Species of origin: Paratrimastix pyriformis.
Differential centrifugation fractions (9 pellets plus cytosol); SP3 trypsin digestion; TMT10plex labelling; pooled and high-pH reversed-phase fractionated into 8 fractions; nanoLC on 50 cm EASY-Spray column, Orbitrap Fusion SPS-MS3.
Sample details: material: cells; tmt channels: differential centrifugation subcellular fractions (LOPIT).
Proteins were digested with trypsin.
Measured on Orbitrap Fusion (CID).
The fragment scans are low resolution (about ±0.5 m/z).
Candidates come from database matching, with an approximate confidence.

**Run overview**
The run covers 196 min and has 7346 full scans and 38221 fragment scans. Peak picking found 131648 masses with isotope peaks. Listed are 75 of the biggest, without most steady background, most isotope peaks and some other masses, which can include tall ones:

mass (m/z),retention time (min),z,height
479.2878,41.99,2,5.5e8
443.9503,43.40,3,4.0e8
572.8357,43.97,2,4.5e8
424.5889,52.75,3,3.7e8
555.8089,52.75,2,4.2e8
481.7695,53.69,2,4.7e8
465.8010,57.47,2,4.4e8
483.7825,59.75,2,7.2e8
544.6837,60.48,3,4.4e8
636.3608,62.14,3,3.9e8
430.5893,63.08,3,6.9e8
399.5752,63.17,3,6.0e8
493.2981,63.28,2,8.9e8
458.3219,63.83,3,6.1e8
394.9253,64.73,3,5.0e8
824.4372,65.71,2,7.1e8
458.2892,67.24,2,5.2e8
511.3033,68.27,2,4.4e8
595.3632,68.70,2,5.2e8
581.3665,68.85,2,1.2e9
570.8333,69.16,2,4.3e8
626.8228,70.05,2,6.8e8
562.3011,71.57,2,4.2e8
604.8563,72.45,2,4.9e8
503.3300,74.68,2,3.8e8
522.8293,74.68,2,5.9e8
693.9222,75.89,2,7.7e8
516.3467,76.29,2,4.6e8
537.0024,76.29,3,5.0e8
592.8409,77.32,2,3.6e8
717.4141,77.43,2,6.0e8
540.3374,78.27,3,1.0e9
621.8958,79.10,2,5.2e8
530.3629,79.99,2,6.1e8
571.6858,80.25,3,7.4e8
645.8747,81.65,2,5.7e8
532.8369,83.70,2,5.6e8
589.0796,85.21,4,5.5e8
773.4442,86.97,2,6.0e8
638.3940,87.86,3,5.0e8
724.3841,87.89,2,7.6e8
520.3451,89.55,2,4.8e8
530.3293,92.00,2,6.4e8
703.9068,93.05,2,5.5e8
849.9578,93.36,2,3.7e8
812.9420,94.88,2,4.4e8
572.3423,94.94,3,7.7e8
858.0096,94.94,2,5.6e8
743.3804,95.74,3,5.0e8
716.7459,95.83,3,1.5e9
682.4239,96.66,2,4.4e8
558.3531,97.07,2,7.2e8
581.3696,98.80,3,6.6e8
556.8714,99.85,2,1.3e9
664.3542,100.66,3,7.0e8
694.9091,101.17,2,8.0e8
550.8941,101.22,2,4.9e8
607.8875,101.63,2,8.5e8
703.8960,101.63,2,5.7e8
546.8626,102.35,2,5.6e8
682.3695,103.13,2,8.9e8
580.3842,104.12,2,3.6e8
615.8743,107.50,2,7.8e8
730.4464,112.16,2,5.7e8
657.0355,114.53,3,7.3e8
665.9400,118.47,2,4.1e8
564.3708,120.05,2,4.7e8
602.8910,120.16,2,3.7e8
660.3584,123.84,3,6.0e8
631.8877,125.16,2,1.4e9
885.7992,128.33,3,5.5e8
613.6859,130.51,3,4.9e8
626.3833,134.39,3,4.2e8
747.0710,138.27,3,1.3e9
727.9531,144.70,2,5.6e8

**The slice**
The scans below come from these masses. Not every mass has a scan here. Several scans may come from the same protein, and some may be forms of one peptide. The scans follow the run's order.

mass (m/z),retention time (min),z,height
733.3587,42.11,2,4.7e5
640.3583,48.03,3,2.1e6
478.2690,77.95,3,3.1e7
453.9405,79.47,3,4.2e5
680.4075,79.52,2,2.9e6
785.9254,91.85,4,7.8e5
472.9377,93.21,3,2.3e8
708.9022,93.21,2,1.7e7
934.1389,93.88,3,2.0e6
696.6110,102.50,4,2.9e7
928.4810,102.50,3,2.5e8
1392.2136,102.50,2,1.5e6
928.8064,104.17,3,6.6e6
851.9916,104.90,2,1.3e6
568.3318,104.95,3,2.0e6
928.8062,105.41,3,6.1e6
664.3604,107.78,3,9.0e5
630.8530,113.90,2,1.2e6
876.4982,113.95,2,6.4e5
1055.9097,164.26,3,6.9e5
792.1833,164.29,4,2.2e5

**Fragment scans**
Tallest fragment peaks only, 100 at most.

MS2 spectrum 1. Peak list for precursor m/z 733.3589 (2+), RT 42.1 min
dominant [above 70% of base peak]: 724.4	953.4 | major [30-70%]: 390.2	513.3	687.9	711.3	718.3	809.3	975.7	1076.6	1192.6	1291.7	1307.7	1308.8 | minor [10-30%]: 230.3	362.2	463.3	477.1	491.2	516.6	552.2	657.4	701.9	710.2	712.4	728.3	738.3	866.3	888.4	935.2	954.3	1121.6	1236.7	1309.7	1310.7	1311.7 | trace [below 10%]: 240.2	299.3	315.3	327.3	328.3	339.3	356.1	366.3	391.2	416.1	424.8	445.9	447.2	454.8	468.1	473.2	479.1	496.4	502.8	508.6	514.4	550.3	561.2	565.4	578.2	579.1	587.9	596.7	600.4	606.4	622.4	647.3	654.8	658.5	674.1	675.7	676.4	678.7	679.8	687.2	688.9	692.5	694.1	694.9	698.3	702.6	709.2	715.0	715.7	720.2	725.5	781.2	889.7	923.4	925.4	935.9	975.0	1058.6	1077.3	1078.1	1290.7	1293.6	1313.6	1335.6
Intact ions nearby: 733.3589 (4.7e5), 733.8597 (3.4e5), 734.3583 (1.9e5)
Sequence: [TMT6plex]-C[Carbamidomethyl]TSC[Carbamidomethyl]AGSPAAVR
Certainty: very strong
Identified fragments: 724.4 is p-H2O 2+, 953.4 is b7, 1076.6 is y11, 975.7 is y10, 1291.7 is b11, 513.3 is y5, 390.2 is b1, 1192.6 is b10, 809.3 is b5, 1121.6 is b9, 657.4 is y7, 866.3 is b6, 888.4 is y9, 362.2 is a1, 491.2 is b2, 463.3 is a2, 728.3 is y8, 738.3 is b4, 954.3 is b7 isotope, 710.2 is a4, 925.4 is a7, 578.2 is b3, 720.2 is b4-H2O, 600.4 is y6, 550.3 is a3, 514.4 is y5 isotope, 496.4 is y5-NH3, 658.5 is y7 isotope, 473.2 is b2-H2O, 1058.6 is y11-H2O, 579.1 is b3 isotope, 391.2 is b1 isotope, 328.3 is y3-NH3, 327.3 is y3-H2O

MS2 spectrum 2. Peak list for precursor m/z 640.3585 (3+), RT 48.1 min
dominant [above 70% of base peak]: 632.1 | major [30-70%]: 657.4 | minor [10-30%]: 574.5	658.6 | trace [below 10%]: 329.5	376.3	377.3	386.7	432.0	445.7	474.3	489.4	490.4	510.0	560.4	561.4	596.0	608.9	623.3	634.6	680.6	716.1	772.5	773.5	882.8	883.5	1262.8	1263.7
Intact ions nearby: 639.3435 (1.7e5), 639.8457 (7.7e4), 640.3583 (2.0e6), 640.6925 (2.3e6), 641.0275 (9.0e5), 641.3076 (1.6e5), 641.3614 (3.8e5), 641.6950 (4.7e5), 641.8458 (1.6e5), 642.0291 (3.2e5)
Sequence: [TMT6plex]-RSTSTQGAEDPALK[TMT6plex]
Certainty: very strong
Identified fragments: 632.1 is b10 2+, 657.4 is y4, 658.6 is y4 isotope, 574.5 is b9 2+ or b3, 376.3 is y1, 489.4 is y2, 510.0 is b8 2+, 560.4 is y3, 716.1 is b12 2+, 634.6 is p-H2O 3+, 329.5 is y4 2+, 883.5 is y6-H2O, 490.4 is y2 isotope, 377.3 is y1 isotope, 561.4 is y3 isotope

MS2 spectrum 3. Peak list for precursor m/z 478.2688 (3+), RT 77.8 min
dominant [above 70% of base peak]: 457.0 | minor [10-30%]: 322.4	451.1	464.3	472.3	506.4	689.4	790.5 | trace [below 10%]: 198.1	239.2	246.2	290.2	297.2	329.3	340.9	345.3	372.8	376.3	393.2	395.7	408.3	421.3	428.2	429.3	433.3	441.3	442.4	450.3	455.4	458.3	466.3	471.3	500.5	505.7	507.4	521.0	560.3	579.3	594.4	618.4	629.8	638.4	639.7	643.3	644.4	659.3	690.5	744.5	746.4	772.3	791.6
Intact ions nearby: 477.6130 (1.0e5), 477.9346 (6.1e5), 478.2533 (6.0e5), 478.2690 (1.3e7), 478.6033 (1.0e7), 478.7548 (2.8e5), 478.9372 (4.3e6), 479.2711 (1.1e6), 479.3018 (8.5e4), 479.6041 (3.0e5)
Sequence: [TMT6plex]-IAGFATHLM[Oxidation]AR
Certainty: very strong
Identified fragments: 472.3 is p-H2O 3+, 506.4 is y4, 464.3 is b7 2+, 322.4 is y5 2+, 689.4 is b5, 790.5 is b6, 372.8 is y6 2+, 618.4 is b4, 643.3 is y5, 393.2 is y3, 455.4 is b7-H2O 2+, 521.0 is b8 2+, 471.3 is b3, 744.5 is y6, 594.4 is b9 2+, 395.7 is b6 2+, 629.8 is b10 2+, 408.3 is y7 2+, 644.4 is y5 isotope, 690.5 is b5 isotope, 507.4 is y4 isotope, 791.6 is b6 isotope

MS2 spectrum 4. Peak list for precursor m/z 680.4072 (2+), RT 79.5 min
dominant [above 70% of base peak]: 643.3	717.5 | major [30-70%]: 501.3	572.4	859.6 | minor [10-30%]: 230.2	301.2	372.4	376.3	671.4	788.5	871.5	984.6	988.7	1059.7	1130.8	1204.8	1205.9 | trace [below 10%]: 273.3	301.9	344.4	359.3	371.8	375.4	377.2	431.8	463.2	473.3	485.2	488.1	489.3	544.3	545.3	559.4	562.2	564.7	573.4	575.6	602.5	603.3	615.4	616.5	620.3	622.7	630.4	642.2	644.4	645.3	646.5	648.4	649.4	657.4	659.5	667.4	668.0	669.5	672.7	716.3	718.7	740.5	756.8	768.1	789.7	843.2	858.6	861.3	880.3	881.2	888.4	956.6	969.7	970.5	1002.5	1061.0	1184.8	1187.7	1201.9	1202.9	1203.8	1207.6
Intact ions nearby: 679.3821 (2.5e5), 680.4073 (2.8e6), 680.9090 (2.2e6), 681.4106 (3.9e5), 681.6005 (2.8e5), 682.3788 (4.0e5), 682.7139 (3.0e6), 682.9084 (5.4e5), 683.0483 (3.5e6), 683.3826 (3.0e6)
Sequence: [TMT6plex]-AAEAAPMLK[TMT6plex]
Certainty: very strong
Identified fragments: 717.5 is y4, 643.3 is b5, 572.4 is b4, 501.3 is b3, 859.6 is y6, 788.5 is y5, 376.3 is y1, 1059.7 is y8, 671.4 is p-H2O 2+, 988.7 is y7, 984.6 is b8, 301.2 is b1, 871.5 is b7, 372.4 is b2, 489.3 is y2, 615.4 is a5, 273.3 is a1, 473.3 is a3, 344.4 is a2, 644.4 is b5 isotope, 970.5 is y7-H2O, 602.5 is y3-H2O, 956.6 is a8, 620.3 is y3, 573.4 is b4 isotope, 544.3 is a4, 740.5 is b6, 377.2 is y1 isotope

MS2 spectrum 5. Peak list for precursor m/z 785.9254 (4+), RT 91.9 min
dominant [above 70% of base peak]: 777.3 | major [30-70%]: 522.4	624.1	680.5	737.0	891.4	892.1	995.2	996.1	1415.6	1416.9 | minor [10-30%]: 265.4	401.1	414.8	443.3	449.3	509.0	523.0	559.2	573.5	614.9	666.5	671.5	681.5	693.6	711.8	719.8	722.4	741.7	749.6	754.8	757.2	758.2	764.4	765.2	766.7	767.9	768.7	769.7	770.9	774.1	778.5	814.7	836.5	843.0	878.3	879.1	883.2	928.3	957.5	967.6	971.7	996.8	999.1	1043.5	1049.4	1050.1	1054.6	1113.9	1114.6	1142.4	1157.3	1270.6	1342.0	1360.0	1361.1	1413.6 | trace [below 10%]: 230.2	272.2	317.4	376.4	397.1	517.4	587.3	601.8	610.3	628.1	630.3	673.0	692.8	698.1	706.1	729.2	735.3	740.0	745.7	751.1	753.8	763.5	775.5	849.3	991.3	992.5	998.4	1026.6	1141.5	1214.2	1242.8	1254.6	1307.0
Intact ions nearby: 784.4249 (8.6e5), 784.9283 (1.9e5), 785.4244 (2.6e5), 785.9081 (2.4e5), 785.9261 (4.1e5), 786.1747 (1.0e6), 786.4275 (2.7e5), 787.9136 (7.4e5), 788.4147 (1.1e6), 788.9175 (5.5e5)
Sequence: [TMT6plex]-K[TMT6plex]QLGMETLPGLEVQDEQQETRPR
Certainty: very strong
Identified fragments: 891.4 is y15 2+, 624.1 is b7 2+, 680.5 is b8 2+, 522.4 is y8 2+, 573.5 is b6 2+, 758.2 is y12 2+, 693.6 is y11 2+, 1157.3 is y20 2+, 509.0 is b5 2+, 843.0 is y14 2+, 443.3 is b4 2+, 1360.0 is b8, 1043.5 is y8, 414.8 is b3 2+, 1361.1 is b8 isotope, 928.3 is b13 2+, 587.3 is b1, 272.2 is y2, 1141.5 is y9-NH3, 1307.0 is b19 2+

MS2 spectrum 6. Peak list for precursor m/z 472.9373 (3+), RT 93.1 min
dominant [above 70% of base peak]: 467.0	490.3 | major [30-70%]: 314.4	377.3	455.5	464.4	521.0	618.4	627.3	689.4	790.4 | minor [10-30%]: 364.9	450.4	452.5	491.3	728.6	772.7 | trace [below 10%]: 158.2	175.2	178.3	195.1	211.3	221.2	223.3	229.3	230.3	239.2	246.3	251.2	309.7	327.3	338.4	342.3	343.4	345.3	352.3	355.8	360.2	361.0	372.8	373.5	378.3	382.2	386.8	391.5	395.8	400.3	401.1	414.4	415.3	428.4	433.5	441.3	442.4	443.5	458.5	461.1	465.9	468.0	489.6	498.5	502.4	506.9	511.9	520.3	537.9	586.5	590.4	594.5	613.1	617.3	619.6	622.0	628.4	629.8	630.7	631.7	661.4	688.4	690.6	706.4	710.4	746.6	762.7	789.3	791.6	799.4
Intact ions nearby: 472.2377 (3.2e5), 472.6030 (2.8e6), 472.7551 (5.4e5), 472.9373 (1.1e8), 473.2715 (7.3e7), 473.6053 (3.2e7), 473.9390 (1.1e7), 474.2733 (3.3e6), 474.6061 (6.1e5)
Against scan 3, the neutral mass is about 15.99 Da lighter. Shared peaks include scan 3's b4, b5, b6, b6 2+, b7 2+ and b8 2+. Moved by the same mass, divided by the ion's charge: that scan's b9 2+ to 586.5, b10 2+ to 622.0, y3 to 377.3, y4 to 490.3, y5 to 627.3.
Sequence: [TMT6plex]-IAGFATHLMAR
Certainty: very strong
Identified fragments: 490.3 is y4, 467.0 is p-H2O 3+, 314.4 is y5 2+, 377.3 is y3, 790.4 is b6, 627.3 is y5, 464.4 is b7 2+, 689.4 is b5, 618.4 is b4, 521.0 is b8 2+, 455.5 is b7-H2O 2+, 364.9 is y6 2+, 728.6 is y6, 491.3 is y4 isotope, 622.0 is b10 2+, 791.6 is b6 isotope, 400.3 is y7 2+, 414.4 is b2, 586.5 is b9 2+, 628.4 is y5 isotope, 395.8 is b6 2+, 690.6 is b5 isotope, 378.3 is y3 isotope, 175.2 is y1, 343.4 is b1, 537.9 is y10 2+, 799.4 is y7, 345.3 is b5 2+, 415.3 is b2 isotope

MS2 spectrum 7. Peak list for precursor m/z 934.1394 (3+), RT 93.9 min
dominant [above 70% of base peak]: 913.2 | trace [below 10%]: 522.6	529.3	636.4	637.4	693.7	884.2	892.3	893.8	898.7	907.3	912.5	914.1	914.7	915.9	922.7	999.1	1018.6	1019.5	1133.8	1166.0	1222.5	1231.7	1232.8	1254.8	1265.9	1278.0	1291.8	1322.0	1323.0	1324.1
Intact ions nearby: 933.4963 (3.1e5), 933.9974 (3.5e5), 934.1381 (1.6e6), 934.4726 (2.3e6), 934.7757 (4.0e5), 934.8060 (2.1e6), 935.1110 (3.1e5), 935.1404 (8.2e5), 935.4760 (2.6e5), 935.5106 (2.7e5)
Sequence: [TMT6plex]-QLGM[Oxidation]ETLPGLEVQDEQQ[Deamidated]ETRPR
Certainty: very weak
Alternatives: [TMT6plex]-QLGM[Oxidation]ETLPGLEVQDEQ[Deamidated]QETRPR, very weak; [TMT6plex]-QLGM[Oxidation]ETLPGLEVQ[Deamidated]DEQQETRPR, very weak
Identified fragments under the best match: 522.6 is y8 2+, 1222.5 is y21 2+

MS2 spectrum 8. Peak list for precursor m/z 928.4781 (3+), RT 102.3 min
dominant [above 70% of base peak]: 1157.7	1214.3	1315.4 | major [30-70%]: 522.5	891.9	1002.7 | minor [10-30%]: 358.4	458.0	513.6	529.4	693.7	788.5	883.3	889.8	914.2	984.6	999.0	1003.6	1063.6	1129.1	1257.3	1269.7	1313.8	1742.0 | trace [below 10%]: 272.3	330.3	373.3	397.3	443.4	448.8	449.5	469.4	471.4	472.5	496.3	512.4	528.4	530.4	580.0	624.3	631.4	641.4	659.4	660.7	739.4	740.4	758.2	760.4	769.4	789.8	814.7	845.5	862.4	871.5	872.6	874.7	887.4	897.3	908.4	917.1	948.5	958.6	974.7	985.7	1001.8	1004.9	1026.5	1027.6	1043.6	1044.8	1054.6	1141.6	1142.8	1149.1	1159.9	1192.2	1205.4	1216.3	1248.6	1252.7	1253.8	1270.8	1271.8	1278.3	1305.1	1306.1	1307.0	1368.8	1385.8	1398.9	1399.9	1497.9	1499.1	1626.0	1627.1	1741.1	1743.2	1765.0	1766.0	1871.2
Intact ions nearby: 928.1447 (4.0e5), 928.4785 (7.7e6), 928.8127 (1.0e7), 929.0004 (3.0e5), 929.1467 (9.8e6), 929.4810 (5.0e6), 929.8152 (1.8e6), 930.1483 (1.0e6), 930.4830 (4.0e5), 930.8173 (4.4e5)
Relative to scan 5, the neutral mass is about 357.26 Da lighter. Recurring here: scan 5's y2, y8, y8 2+, y11 2+ and y12 2+. Moved by the same mass: scan 5's b8 to 1002.7 (b7 here).
Sequence: [TMT6plex]-QLGMETLPGLEVQDEQQETRPR
Certainty: very strong
Identified fragments: 522.5 is y8 2+, 1002.7 is b7, 891.9 is y15 2+, 999.0 is y17 2+, 693.7 is y11 2+, 1269.7 is y10-NH3 or b10, 1003.6 is b7 isotope, 358.4 is b1, 788.5 is b5, 984.6 is b7-H2O, 529.4 is y4, 1742.0 is b14 isotope, 458.0 is y7 2+, 1043.6 is y8, 471.4 is b2, 528.4 is b3, 659.4 is b4, 1741.1 is b14, 1141.6 is y9-NH3, 1398.9 is b11, 1399.9 is b11 isotope, 1497.9 is b12, 1026.5 is y8-NH3, 1044.8 is y8 isotope, 1499.1 is b12 isotope, 1142.8 is y9-NH3 isotope, 580.0 is y9 2+, 1766.0 is y15-NH3 isotope, 512.4 is y4-NH3, 1765.0 is y15-NH3, 974.7 is a7, 272.3 is y2, 1252.7 is b10-NH3, 530.4 is y4 isotope, 1626.0 is b13, 758.2 is y12 2+, 1627.1 is b13 isotope, 443.4 is a2, 472.5 is b2 isotope, 814.7 is y13 2+, 1385.8 is y11, 1027.6 is y8-NH3 isotope

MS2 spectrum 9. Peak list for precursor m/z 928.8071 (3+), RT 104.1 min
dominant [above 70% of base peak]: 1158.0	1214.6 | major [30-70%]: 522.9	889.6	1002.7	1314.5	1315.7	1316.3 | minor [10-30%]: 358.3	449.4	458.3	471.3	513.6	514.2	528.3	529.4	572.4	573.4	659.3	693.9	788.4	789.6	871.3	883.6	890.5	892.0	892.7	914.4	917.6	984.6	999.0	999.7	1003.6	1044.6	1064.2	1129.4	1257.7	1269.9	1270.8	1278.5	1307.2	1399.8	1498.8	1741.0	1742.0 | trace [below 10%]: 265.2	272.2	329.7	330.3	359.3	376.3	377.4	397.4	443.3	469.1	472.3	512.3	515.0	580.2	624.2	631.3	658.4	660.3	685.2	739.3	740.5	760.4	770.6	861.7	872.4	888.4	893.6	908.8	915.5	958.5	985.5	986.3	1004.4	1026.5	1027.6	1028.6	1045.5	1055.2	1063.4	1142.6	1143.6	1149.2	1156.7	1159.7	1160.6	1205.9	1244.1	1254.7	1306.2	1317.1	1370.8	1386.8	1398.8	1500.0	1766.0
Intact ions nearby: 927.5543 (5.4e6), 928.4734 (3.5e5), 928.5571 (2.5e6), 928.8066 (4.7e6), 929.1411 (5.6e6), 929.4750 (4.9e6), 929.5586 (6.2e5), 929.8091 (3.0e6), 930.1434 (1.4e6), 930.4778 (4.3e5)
Against scan 8, the neutral mass is about 0.99 Da heavier. Shared peaks include that scan's b14, y2, y4, y7 2+, y8 2+, y11 2+, y15 2+ and y17 2+.
Sequence: [TMT6plex]-QLGMETLPGLEVQDEQQ[Deamidated]ETRPR
Certainty: moderate
Alternatives: [TMT6plex]-QLGMETLPGLEVQDEQ[Deamidated]QETRPR, very weak
Identified fragments under the best match: 1158.0 is y20 2+, 522.9 is y8 2+, 1002.7 is b7, 889.6 is b6, 892.0 is y15 2+, 693.9 is y11 2+, 788.4 is b5, 984.6 is b7-H2O, 1003.6 is b7 isotope, 358.3 is b1, 1742.0 is b14 isotope, 999.0 is y17 2+, 999.7 is b16 2+, 1269.9 is b10, 528.3 is b3, 529.4 is y4, 1741.0 is b14, 890.5 is b6 isotope, 471.3 is b2, 659.3 is b4, 1044.6 is y8, 871.3 is b14 2+, 1129.4 is y19 2+, 789.6 is b5 isotope, 1064.2 is b17 2+, 458.3 is y7 2+, 1142.6 is y9-NH3, 1398.8 is b11, 658.4 is y5, 1045.5 is y8 isotope, 512.3 is y4-NH3, 272.2 is y2, 1156.7 is b9, 1159.7 is y9, 1160.6 is y9 isotope, 1143.6 is y9-NH3 isotope, 1027.6 is y8-NH3, 472.3 is b2 isotope, 359.3 is b1 isotope, 1386.8 is y11, 660.3 is b4 isotope, 1026.5 is y8-H2O

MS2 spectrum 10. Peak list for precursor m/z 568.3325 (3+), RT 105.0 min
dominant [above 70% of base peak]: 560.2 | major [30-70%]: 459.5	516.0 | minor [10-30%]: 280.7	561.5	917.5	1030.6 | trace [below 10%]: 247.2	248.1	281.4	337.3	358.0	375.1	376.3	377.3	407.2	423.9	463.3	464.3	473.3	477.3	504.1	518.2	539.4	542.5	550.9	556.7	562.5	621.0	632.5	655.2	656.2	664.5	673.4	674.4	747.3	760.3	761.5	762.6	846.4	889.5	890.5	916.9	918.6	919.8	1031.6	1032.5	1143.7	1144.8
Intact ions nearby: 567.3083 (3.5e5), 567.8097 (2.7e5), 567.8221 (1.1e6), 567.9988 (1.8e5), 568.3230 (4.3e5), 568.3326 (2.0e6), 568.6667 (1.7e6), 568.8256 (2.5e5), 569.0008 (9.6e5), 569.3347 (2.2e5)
Sequence: [TMT6plex]-VC[Carbamidomethyl]EEVAIIPSK[TMT6plex]
Certainty: very strong
Identified fragments: 560.2 is y3, 516.0 is b7 2+, 459.5 is b6 2+, 280.7 is y3 2+, 917.5 is b6, 1030.6 is b7, 463.3 is y2, 918.6 is b6 isotope, 376.3 is y1, 423.9 is b5 2+, 673.4 is y4, 1143.7 is b8, 1031.6 is b7 isotope, 337.3 is y4 2+, 1144.8 is b8 isotope, 464.3 is y2 isotope, 664.5 is b10 2+, 621.0 is b9 2+, 377.3 is y1 isotope, 846.4 is b5, 747.3 is b4

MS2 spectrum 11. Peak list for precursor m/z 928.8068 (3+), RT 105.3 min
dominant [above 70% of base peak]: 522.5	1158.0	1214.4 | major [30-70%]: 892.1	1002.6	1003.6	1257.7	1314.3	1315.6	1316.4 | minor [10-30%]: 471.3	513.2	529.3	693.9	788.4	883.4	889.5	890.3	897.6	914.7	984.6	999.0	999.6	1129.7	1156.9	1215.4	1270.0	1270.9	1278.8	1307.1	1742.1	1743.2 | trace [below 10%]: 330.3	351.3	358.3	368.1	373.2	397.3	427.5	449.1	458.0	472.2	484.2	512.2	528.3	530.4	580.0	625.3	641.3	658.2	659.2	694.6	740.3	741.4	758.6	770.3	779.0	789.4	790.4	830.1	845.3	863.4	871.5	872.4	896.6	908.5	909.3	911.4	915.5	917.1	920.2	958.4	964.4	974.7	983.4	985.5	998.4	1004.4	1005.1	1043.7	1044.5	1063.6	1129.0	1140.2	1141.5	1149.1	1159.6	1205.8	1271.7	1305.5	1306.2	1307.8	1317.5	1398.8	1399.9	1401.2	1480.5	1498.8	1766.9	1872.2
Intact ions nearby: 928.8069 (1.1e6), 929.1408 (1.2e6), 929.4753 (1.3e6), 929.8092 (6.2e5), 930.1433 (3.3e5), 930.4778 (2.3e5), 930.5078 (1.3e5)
Sequence: [TMT6plex]-QLGMETLPGLEVQDEQQ[Deamidated]ETRPR
Certainty: weak
Alternatives: [TMT6plex]-QLGMETLPGLEVQ[Deamidated]DEQQETRPR, weak; [TMT6plex]-QLGMETLPGLEVQDEQ[Deamidated]QETRPR, very weak
Identified fragments under the best match: 1158.0 is y20 2+, 1214.4 is y21 2+, 892.1 is y15 2+, 1002.6 is b7, 788.4 is b5, 889.5 is b6, 999.0 is y17 2+, 529.3 is y4, 693.9 is y11 2+, 984.6 is b7-H2O, 471.3 is b2, 358.3 is b1, 872.4 is b6-NH3, 1063.6 is y18 2+, 1044.5 is y8, 789.4 is b5 isotope, 1159.6 is y9, 1398.8 is b11, 1141.5 is y9-H2O, 528.3 is b3, 1399.9 is b11 isotope, 530.4 is y4 isotope

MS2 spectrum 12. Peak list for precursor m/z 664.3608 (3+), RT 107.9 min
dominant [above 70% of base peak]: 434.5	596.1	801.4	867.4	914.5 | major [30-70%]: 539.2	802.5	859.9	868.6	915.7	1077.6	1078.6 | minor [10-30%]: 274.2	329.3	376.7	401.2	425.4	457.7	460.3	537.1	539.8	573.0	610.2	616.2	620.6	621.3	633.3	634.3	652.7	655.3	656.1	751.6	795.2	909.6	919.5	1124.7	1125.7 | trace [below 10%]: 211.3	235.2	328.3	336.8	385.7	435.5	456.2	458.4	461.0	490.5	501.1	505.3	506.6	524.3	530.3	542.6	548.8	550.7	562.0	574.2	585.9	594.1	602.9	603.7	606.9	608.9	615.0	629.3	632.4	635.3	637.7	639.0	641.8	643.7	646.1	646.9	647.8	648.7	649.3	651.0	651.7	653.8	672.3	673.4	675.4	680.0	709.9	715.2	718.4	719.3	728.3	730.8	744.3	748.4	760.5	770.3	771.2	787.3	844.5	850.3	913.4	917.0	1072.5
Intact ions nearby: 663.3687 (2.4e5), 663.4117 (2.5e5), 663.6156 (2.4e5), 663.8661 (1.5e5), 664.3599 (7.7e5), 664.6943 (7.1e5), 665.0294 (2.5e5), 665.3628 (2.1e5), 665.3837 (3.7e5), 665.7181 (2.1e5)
Sequence: [TMT6plex]-DDLVEIPIPHTEEVR
Certainty: very strong
Identified fragments: 801.4 is b5, 434.5 is y7 2+, 867.4 is y7, 596.1 is y10 2+, 914.5 is b6, 868.6 is y7 isotope, 802.5 is b5 isotope, 859.9 is b13 2+, 539.2 is y9 2+, 915.7 is b6 isotope, 1077.6 is y9, 1124.7 is b8, 425.4 is y7-H2O 2+, 1125.7 is b8 isotope, 274.2 is y2, 633.3 is y5, 460.3 is b2, 795.2 is b12 2+, 506.6 is b7 2+, 672.3 is b4, 385.7 is y6 2+, 680.0 is b10 2+, 709.9 is y12 2+

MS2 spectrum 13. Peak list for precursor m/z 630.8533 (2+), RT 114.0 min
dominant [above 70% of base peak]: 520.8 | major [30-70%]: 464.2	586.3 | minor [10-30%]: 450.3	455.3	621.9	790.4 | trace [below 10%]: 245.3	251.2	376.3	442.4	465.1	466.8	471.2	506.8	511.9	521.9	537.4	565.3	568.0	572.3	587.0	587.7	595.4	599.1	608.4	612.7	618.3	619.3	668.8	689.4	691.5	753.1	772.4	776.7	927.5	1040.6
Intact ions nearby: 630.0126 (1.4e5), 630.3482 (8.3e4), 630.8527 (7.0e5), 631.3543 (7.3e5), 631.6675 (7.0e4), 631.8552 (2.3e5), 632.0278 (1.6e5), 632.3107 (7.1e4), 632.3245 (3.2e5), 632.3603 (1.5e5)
Against scan 6, this peptide measures about 156.10 Da lighter. Recurring here: scan 6's b4, b5, b7 2+, b8 2+ and b9 2+. Moved by the same mass: scan 6's y6 to 572.3 (y5 here).
Sequence: [TMT6plex]-IAGFATHLMA
Certainty: very strong
Identified fragments: 520.8 is b8 2+, 464.2 is b7 2+, 586.3 is b9 2+, 621.9 is p-H2O 2+, 790.4 is b6 or y7, 455.3 is b7-H2O 2+, 572.3 is y5, 689.4 is b5, 927.5 is b7, 618.3 is b4

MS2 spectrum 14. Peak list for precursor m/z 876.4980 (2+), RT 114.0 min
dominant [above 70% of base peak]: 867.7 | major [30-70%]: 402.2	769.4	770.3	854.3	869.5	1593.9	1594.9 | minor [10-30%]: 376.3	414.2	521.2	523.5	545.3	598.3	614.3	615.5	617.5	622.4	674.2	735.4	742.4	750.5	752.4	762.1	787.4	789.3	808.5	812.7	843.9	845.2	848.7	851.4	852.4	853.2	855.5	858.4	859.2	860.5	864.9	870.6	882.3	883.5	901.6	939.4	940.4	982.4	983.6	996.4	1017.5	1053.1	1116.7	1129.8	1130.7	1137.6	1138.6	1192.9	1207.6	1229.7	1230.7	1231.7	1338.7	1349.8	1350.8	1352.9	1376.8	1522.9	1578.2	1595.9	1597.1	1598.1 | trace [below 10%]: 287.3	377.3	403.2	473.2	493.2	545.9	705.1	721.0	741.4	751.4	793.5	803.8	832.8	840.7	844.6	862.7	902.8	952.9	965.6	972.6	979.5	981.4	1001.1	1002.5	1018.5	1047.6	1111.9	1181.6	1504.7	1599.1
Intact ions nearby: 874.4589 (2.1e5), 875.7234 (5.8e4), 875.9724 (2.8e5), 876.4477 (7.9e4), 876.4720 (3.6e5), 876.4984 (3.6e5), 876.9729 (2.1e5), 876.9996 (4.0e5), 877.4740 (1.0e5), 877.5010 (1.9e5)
Sequence: [TMT6plex]-LAALHHEEVM[Oxidation]K[TMT6plex]
Certainty: moderate
Identified fragments: 867.7 is p-H2O 2+, 376.3 is y1, 735.4 is b5, 1376.8 is b10, 1338.7 is y9, 983.6 is b7-H2O, 622.4 is y3, 1017.5 is y6, 523.5 is y2, 598.3 is b4, 1229.7 is b9, 414.2 is b2, 1230.7 is b9 isotope, 1130.7 is b8, 377.3 is y1 isotope, 844.6 is a6, 1018.5 is y6 isotope

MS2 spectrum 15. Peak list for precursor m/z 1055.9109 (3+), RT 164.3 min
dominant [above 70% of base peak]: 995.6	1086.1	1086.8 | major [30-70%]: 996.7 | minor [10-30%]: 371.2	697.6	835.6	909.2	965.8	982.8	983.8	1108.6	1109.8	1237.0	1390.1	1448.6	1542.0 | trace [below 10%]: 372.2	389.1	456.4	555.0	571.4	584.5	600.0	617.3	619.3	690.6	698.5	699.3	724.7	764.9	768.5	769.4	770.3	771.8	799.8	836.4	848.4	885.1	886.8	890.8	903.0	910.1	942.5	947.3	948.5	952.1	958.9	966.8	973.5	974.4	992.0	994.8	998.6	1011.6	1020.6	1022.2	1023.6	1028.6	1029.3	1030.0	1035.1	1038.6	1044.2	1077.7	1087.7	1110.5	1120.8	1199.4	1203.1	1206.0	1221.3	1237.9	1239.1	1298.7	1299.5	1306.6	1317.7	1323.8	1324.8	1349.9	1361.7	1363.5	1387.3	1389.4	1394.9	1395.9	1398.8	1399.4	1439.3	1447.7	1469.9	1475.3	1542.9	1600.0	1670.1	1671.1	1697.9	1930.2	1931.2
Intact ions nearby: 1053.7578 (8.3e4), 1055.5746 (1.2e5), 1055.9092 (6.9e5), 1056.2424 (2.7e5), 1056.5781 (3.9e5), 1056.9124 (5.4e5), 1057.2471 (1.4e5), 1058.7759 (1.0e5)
Sequence: [TMT6plex]-LLQLPSTPDEAFGAM[Oxidation]IQLPEPTTVVPR
Certainty: very strong
Identified fragments: 995.6 is y9, 1086.1 is b18 2+, 996.7 is y9 isotope, 697.6 is b4, 965.8 is b16 2+, 909.2 is b15 2+, 1237.0 is y11, 371.2 is y3, 982.8 is b7, 835.6 is b14 2+, 1542.0 is b12, 1108.6 is y10, 983.8 is b7 isotope, 769.4 is y7, 1237.9 is y11 isotope, 1199.4 is b20 2+, 698.5 is b4 isotope, 584.5 is b3, 1394.9 is b11, 1349.9 is y12, 1395.9 is b11 isotope, 770.3 is y7 isotope, 1670.1 is b14, 1930.2 is b16, 571.4 is y5, 1931.2 is b16 isotope, 456.4 is b2, 1044.2 is y19 2+, 372.2 is y3 isotope, 1542.9 is b12 isotope, 1323.8 is b10, 1671.1 is b14 isotope

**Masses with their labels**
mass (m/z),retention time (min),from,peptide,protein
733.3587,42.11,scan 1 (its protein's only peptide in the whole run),[TMT6plex]-C[Carbamidomethyl]TSC[Carbamidomethyl]AGSPAAVR,Fibronectin type-III domain-containing protein (A0ABQ8U8D3) (rests on one peptide)
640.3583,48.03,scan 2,[TMT6plex]-RSTSTQGAEDPALK[TMT6plex],Ribosomal biogenesis regulatory protein (A0ABQ8UJU4)
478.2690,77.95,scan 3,[TMT6plex]-IAGFATHLM[Oxidation]AR,40S ribosomal protein S17-B (A0ABQ8UDV4)
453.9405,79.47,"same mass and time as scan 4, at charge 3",[TMT6plex]-AAEAAPMLK[TMT6plex],Ribosomal biogenesis regulatory protein (A0ABQ8UJU4)
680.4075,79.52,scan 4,[TMT6plex]-AAEAAPMLK[TMT6plex],Ribosomal biogenesis regulatory protein (A0ABQ8UJU4)
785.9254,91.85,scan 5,[TMT6plex]-K[TMT6plex]QLGMETLPGLEVQDEQQETRPR,40S ribosomal protein S17-B (A0ABQ8UDV4)
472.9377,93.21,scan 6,[TMT6plex]-IAGFATHLMAR,40S ribosomal protein S17-B (A0ABQ8UDV4)
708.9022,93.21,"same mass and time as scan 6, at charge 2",[TMT6plex]-IAGFATHLMAR,40S ribosomal protein S17-B (A0ABQ8UDV4)
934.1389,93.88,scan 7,[TMT6plex]-QLGM[Oxidation]ETLPGLEVQDEQQ[Deamidated]ETRPR (only a guess),"40S ribosomal protein S17-B (A0ABQ8UDV4), if the peptide is right"
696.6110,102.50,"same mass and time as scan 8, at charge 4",[TMT6plex]-QLGMETLPGLEVQDEQQETRPR,40S ribosomal protein S17-B (A0ABQ8UDV4)
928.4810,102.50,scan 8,[TMT6plex]-QLGMETLPGLEVQDEQQETRPR,40S ribosomal protein S17-B (A0ABQ8UDV4)
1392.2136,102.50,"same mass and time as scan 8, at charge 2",[TMT6plex]-QLGMETLPGLEVQDEQQETRPR,40S ribosomal protein S17-B (A0ABQ8UDV4)
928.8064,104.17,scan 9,[TMT6plex]-QLGMETLPGLEVQDEQQ[Deamidated]ETRPR (site uncertain),40S ribosomal protein S17-B (A0ABQ8UDV4)
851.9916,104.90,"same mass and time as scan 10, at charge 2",[TMT6plex]-VC[Carbamidomethyl]EEVAIIPSK[TMT6plex],40S ribosomal protein S17-B (A0ABQ8UDV4)
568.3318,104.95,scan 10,[TMT6plex]-VC[Carbamidomethyl]EEVAIIPSK[TMT6plex],40S ribosomal protein S17-B (A0ABQ8UDV4)
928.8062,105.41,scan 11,[TMT6plex]-QLGMETLPGLEVQDEQQ[Deamidated]ETRPR (site uncertain),40S ribosomal protein S17-B (A0ABQ8UDV4)
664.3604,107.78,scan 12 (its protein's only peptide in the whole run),[TMT6plex]-DDLVEIPIPHTEEVR,Uncharacterized protein (A0ABQ8UCA6) (rests on one peptide)
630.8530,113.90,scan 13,[TMT6plex]-IAGFATHLMA,40S ribosomal protein S17-B (A0ABQ8UDV4)
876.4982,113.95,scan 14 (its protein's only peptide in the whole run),[TMT6plex]-LAALHHEEVM[Oxidation]K[TMT6plex] (uncertain),"UNC93-like protein MFSD11 (A0ABQ8UHV2), if the peptide is right (rests on one peptide)"
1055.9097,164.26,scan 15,[TMT6plex]-LLQLPSTPDEAFGAM[Oxidation]IQLPEPTTVVPR,Ribosomal biogenesis regulatory protein (A0ABQ8UJU4)
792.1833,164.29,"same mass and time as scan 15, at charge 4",[TMT6plex]-LLQLPSTPDEAFGAM[Oxidation]IQLPEPTTVVPR,Ribosomal biogenesis regulatory protein (A0ABQ8UJU4)

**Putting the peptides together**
- Scans 2, 4 and 15: 3 peptides of Ribosomal biogenesis regulatory protein (PAPYR_5147, A0ABQ8UJU4). These scans cover residues 45-71, 239-252 and 310-318 of its 593 residues.
- Scans 3, 5, 6, 8, 9, 10, 11 and 13: 5 peptides of 40S ribosomal protein S17-B (PAPYR_7054, A0ABQ8UDV4). These scans cover residues 236-246, 252-262 and 309-331 of its 353 residues. Scan 7 may belong here too.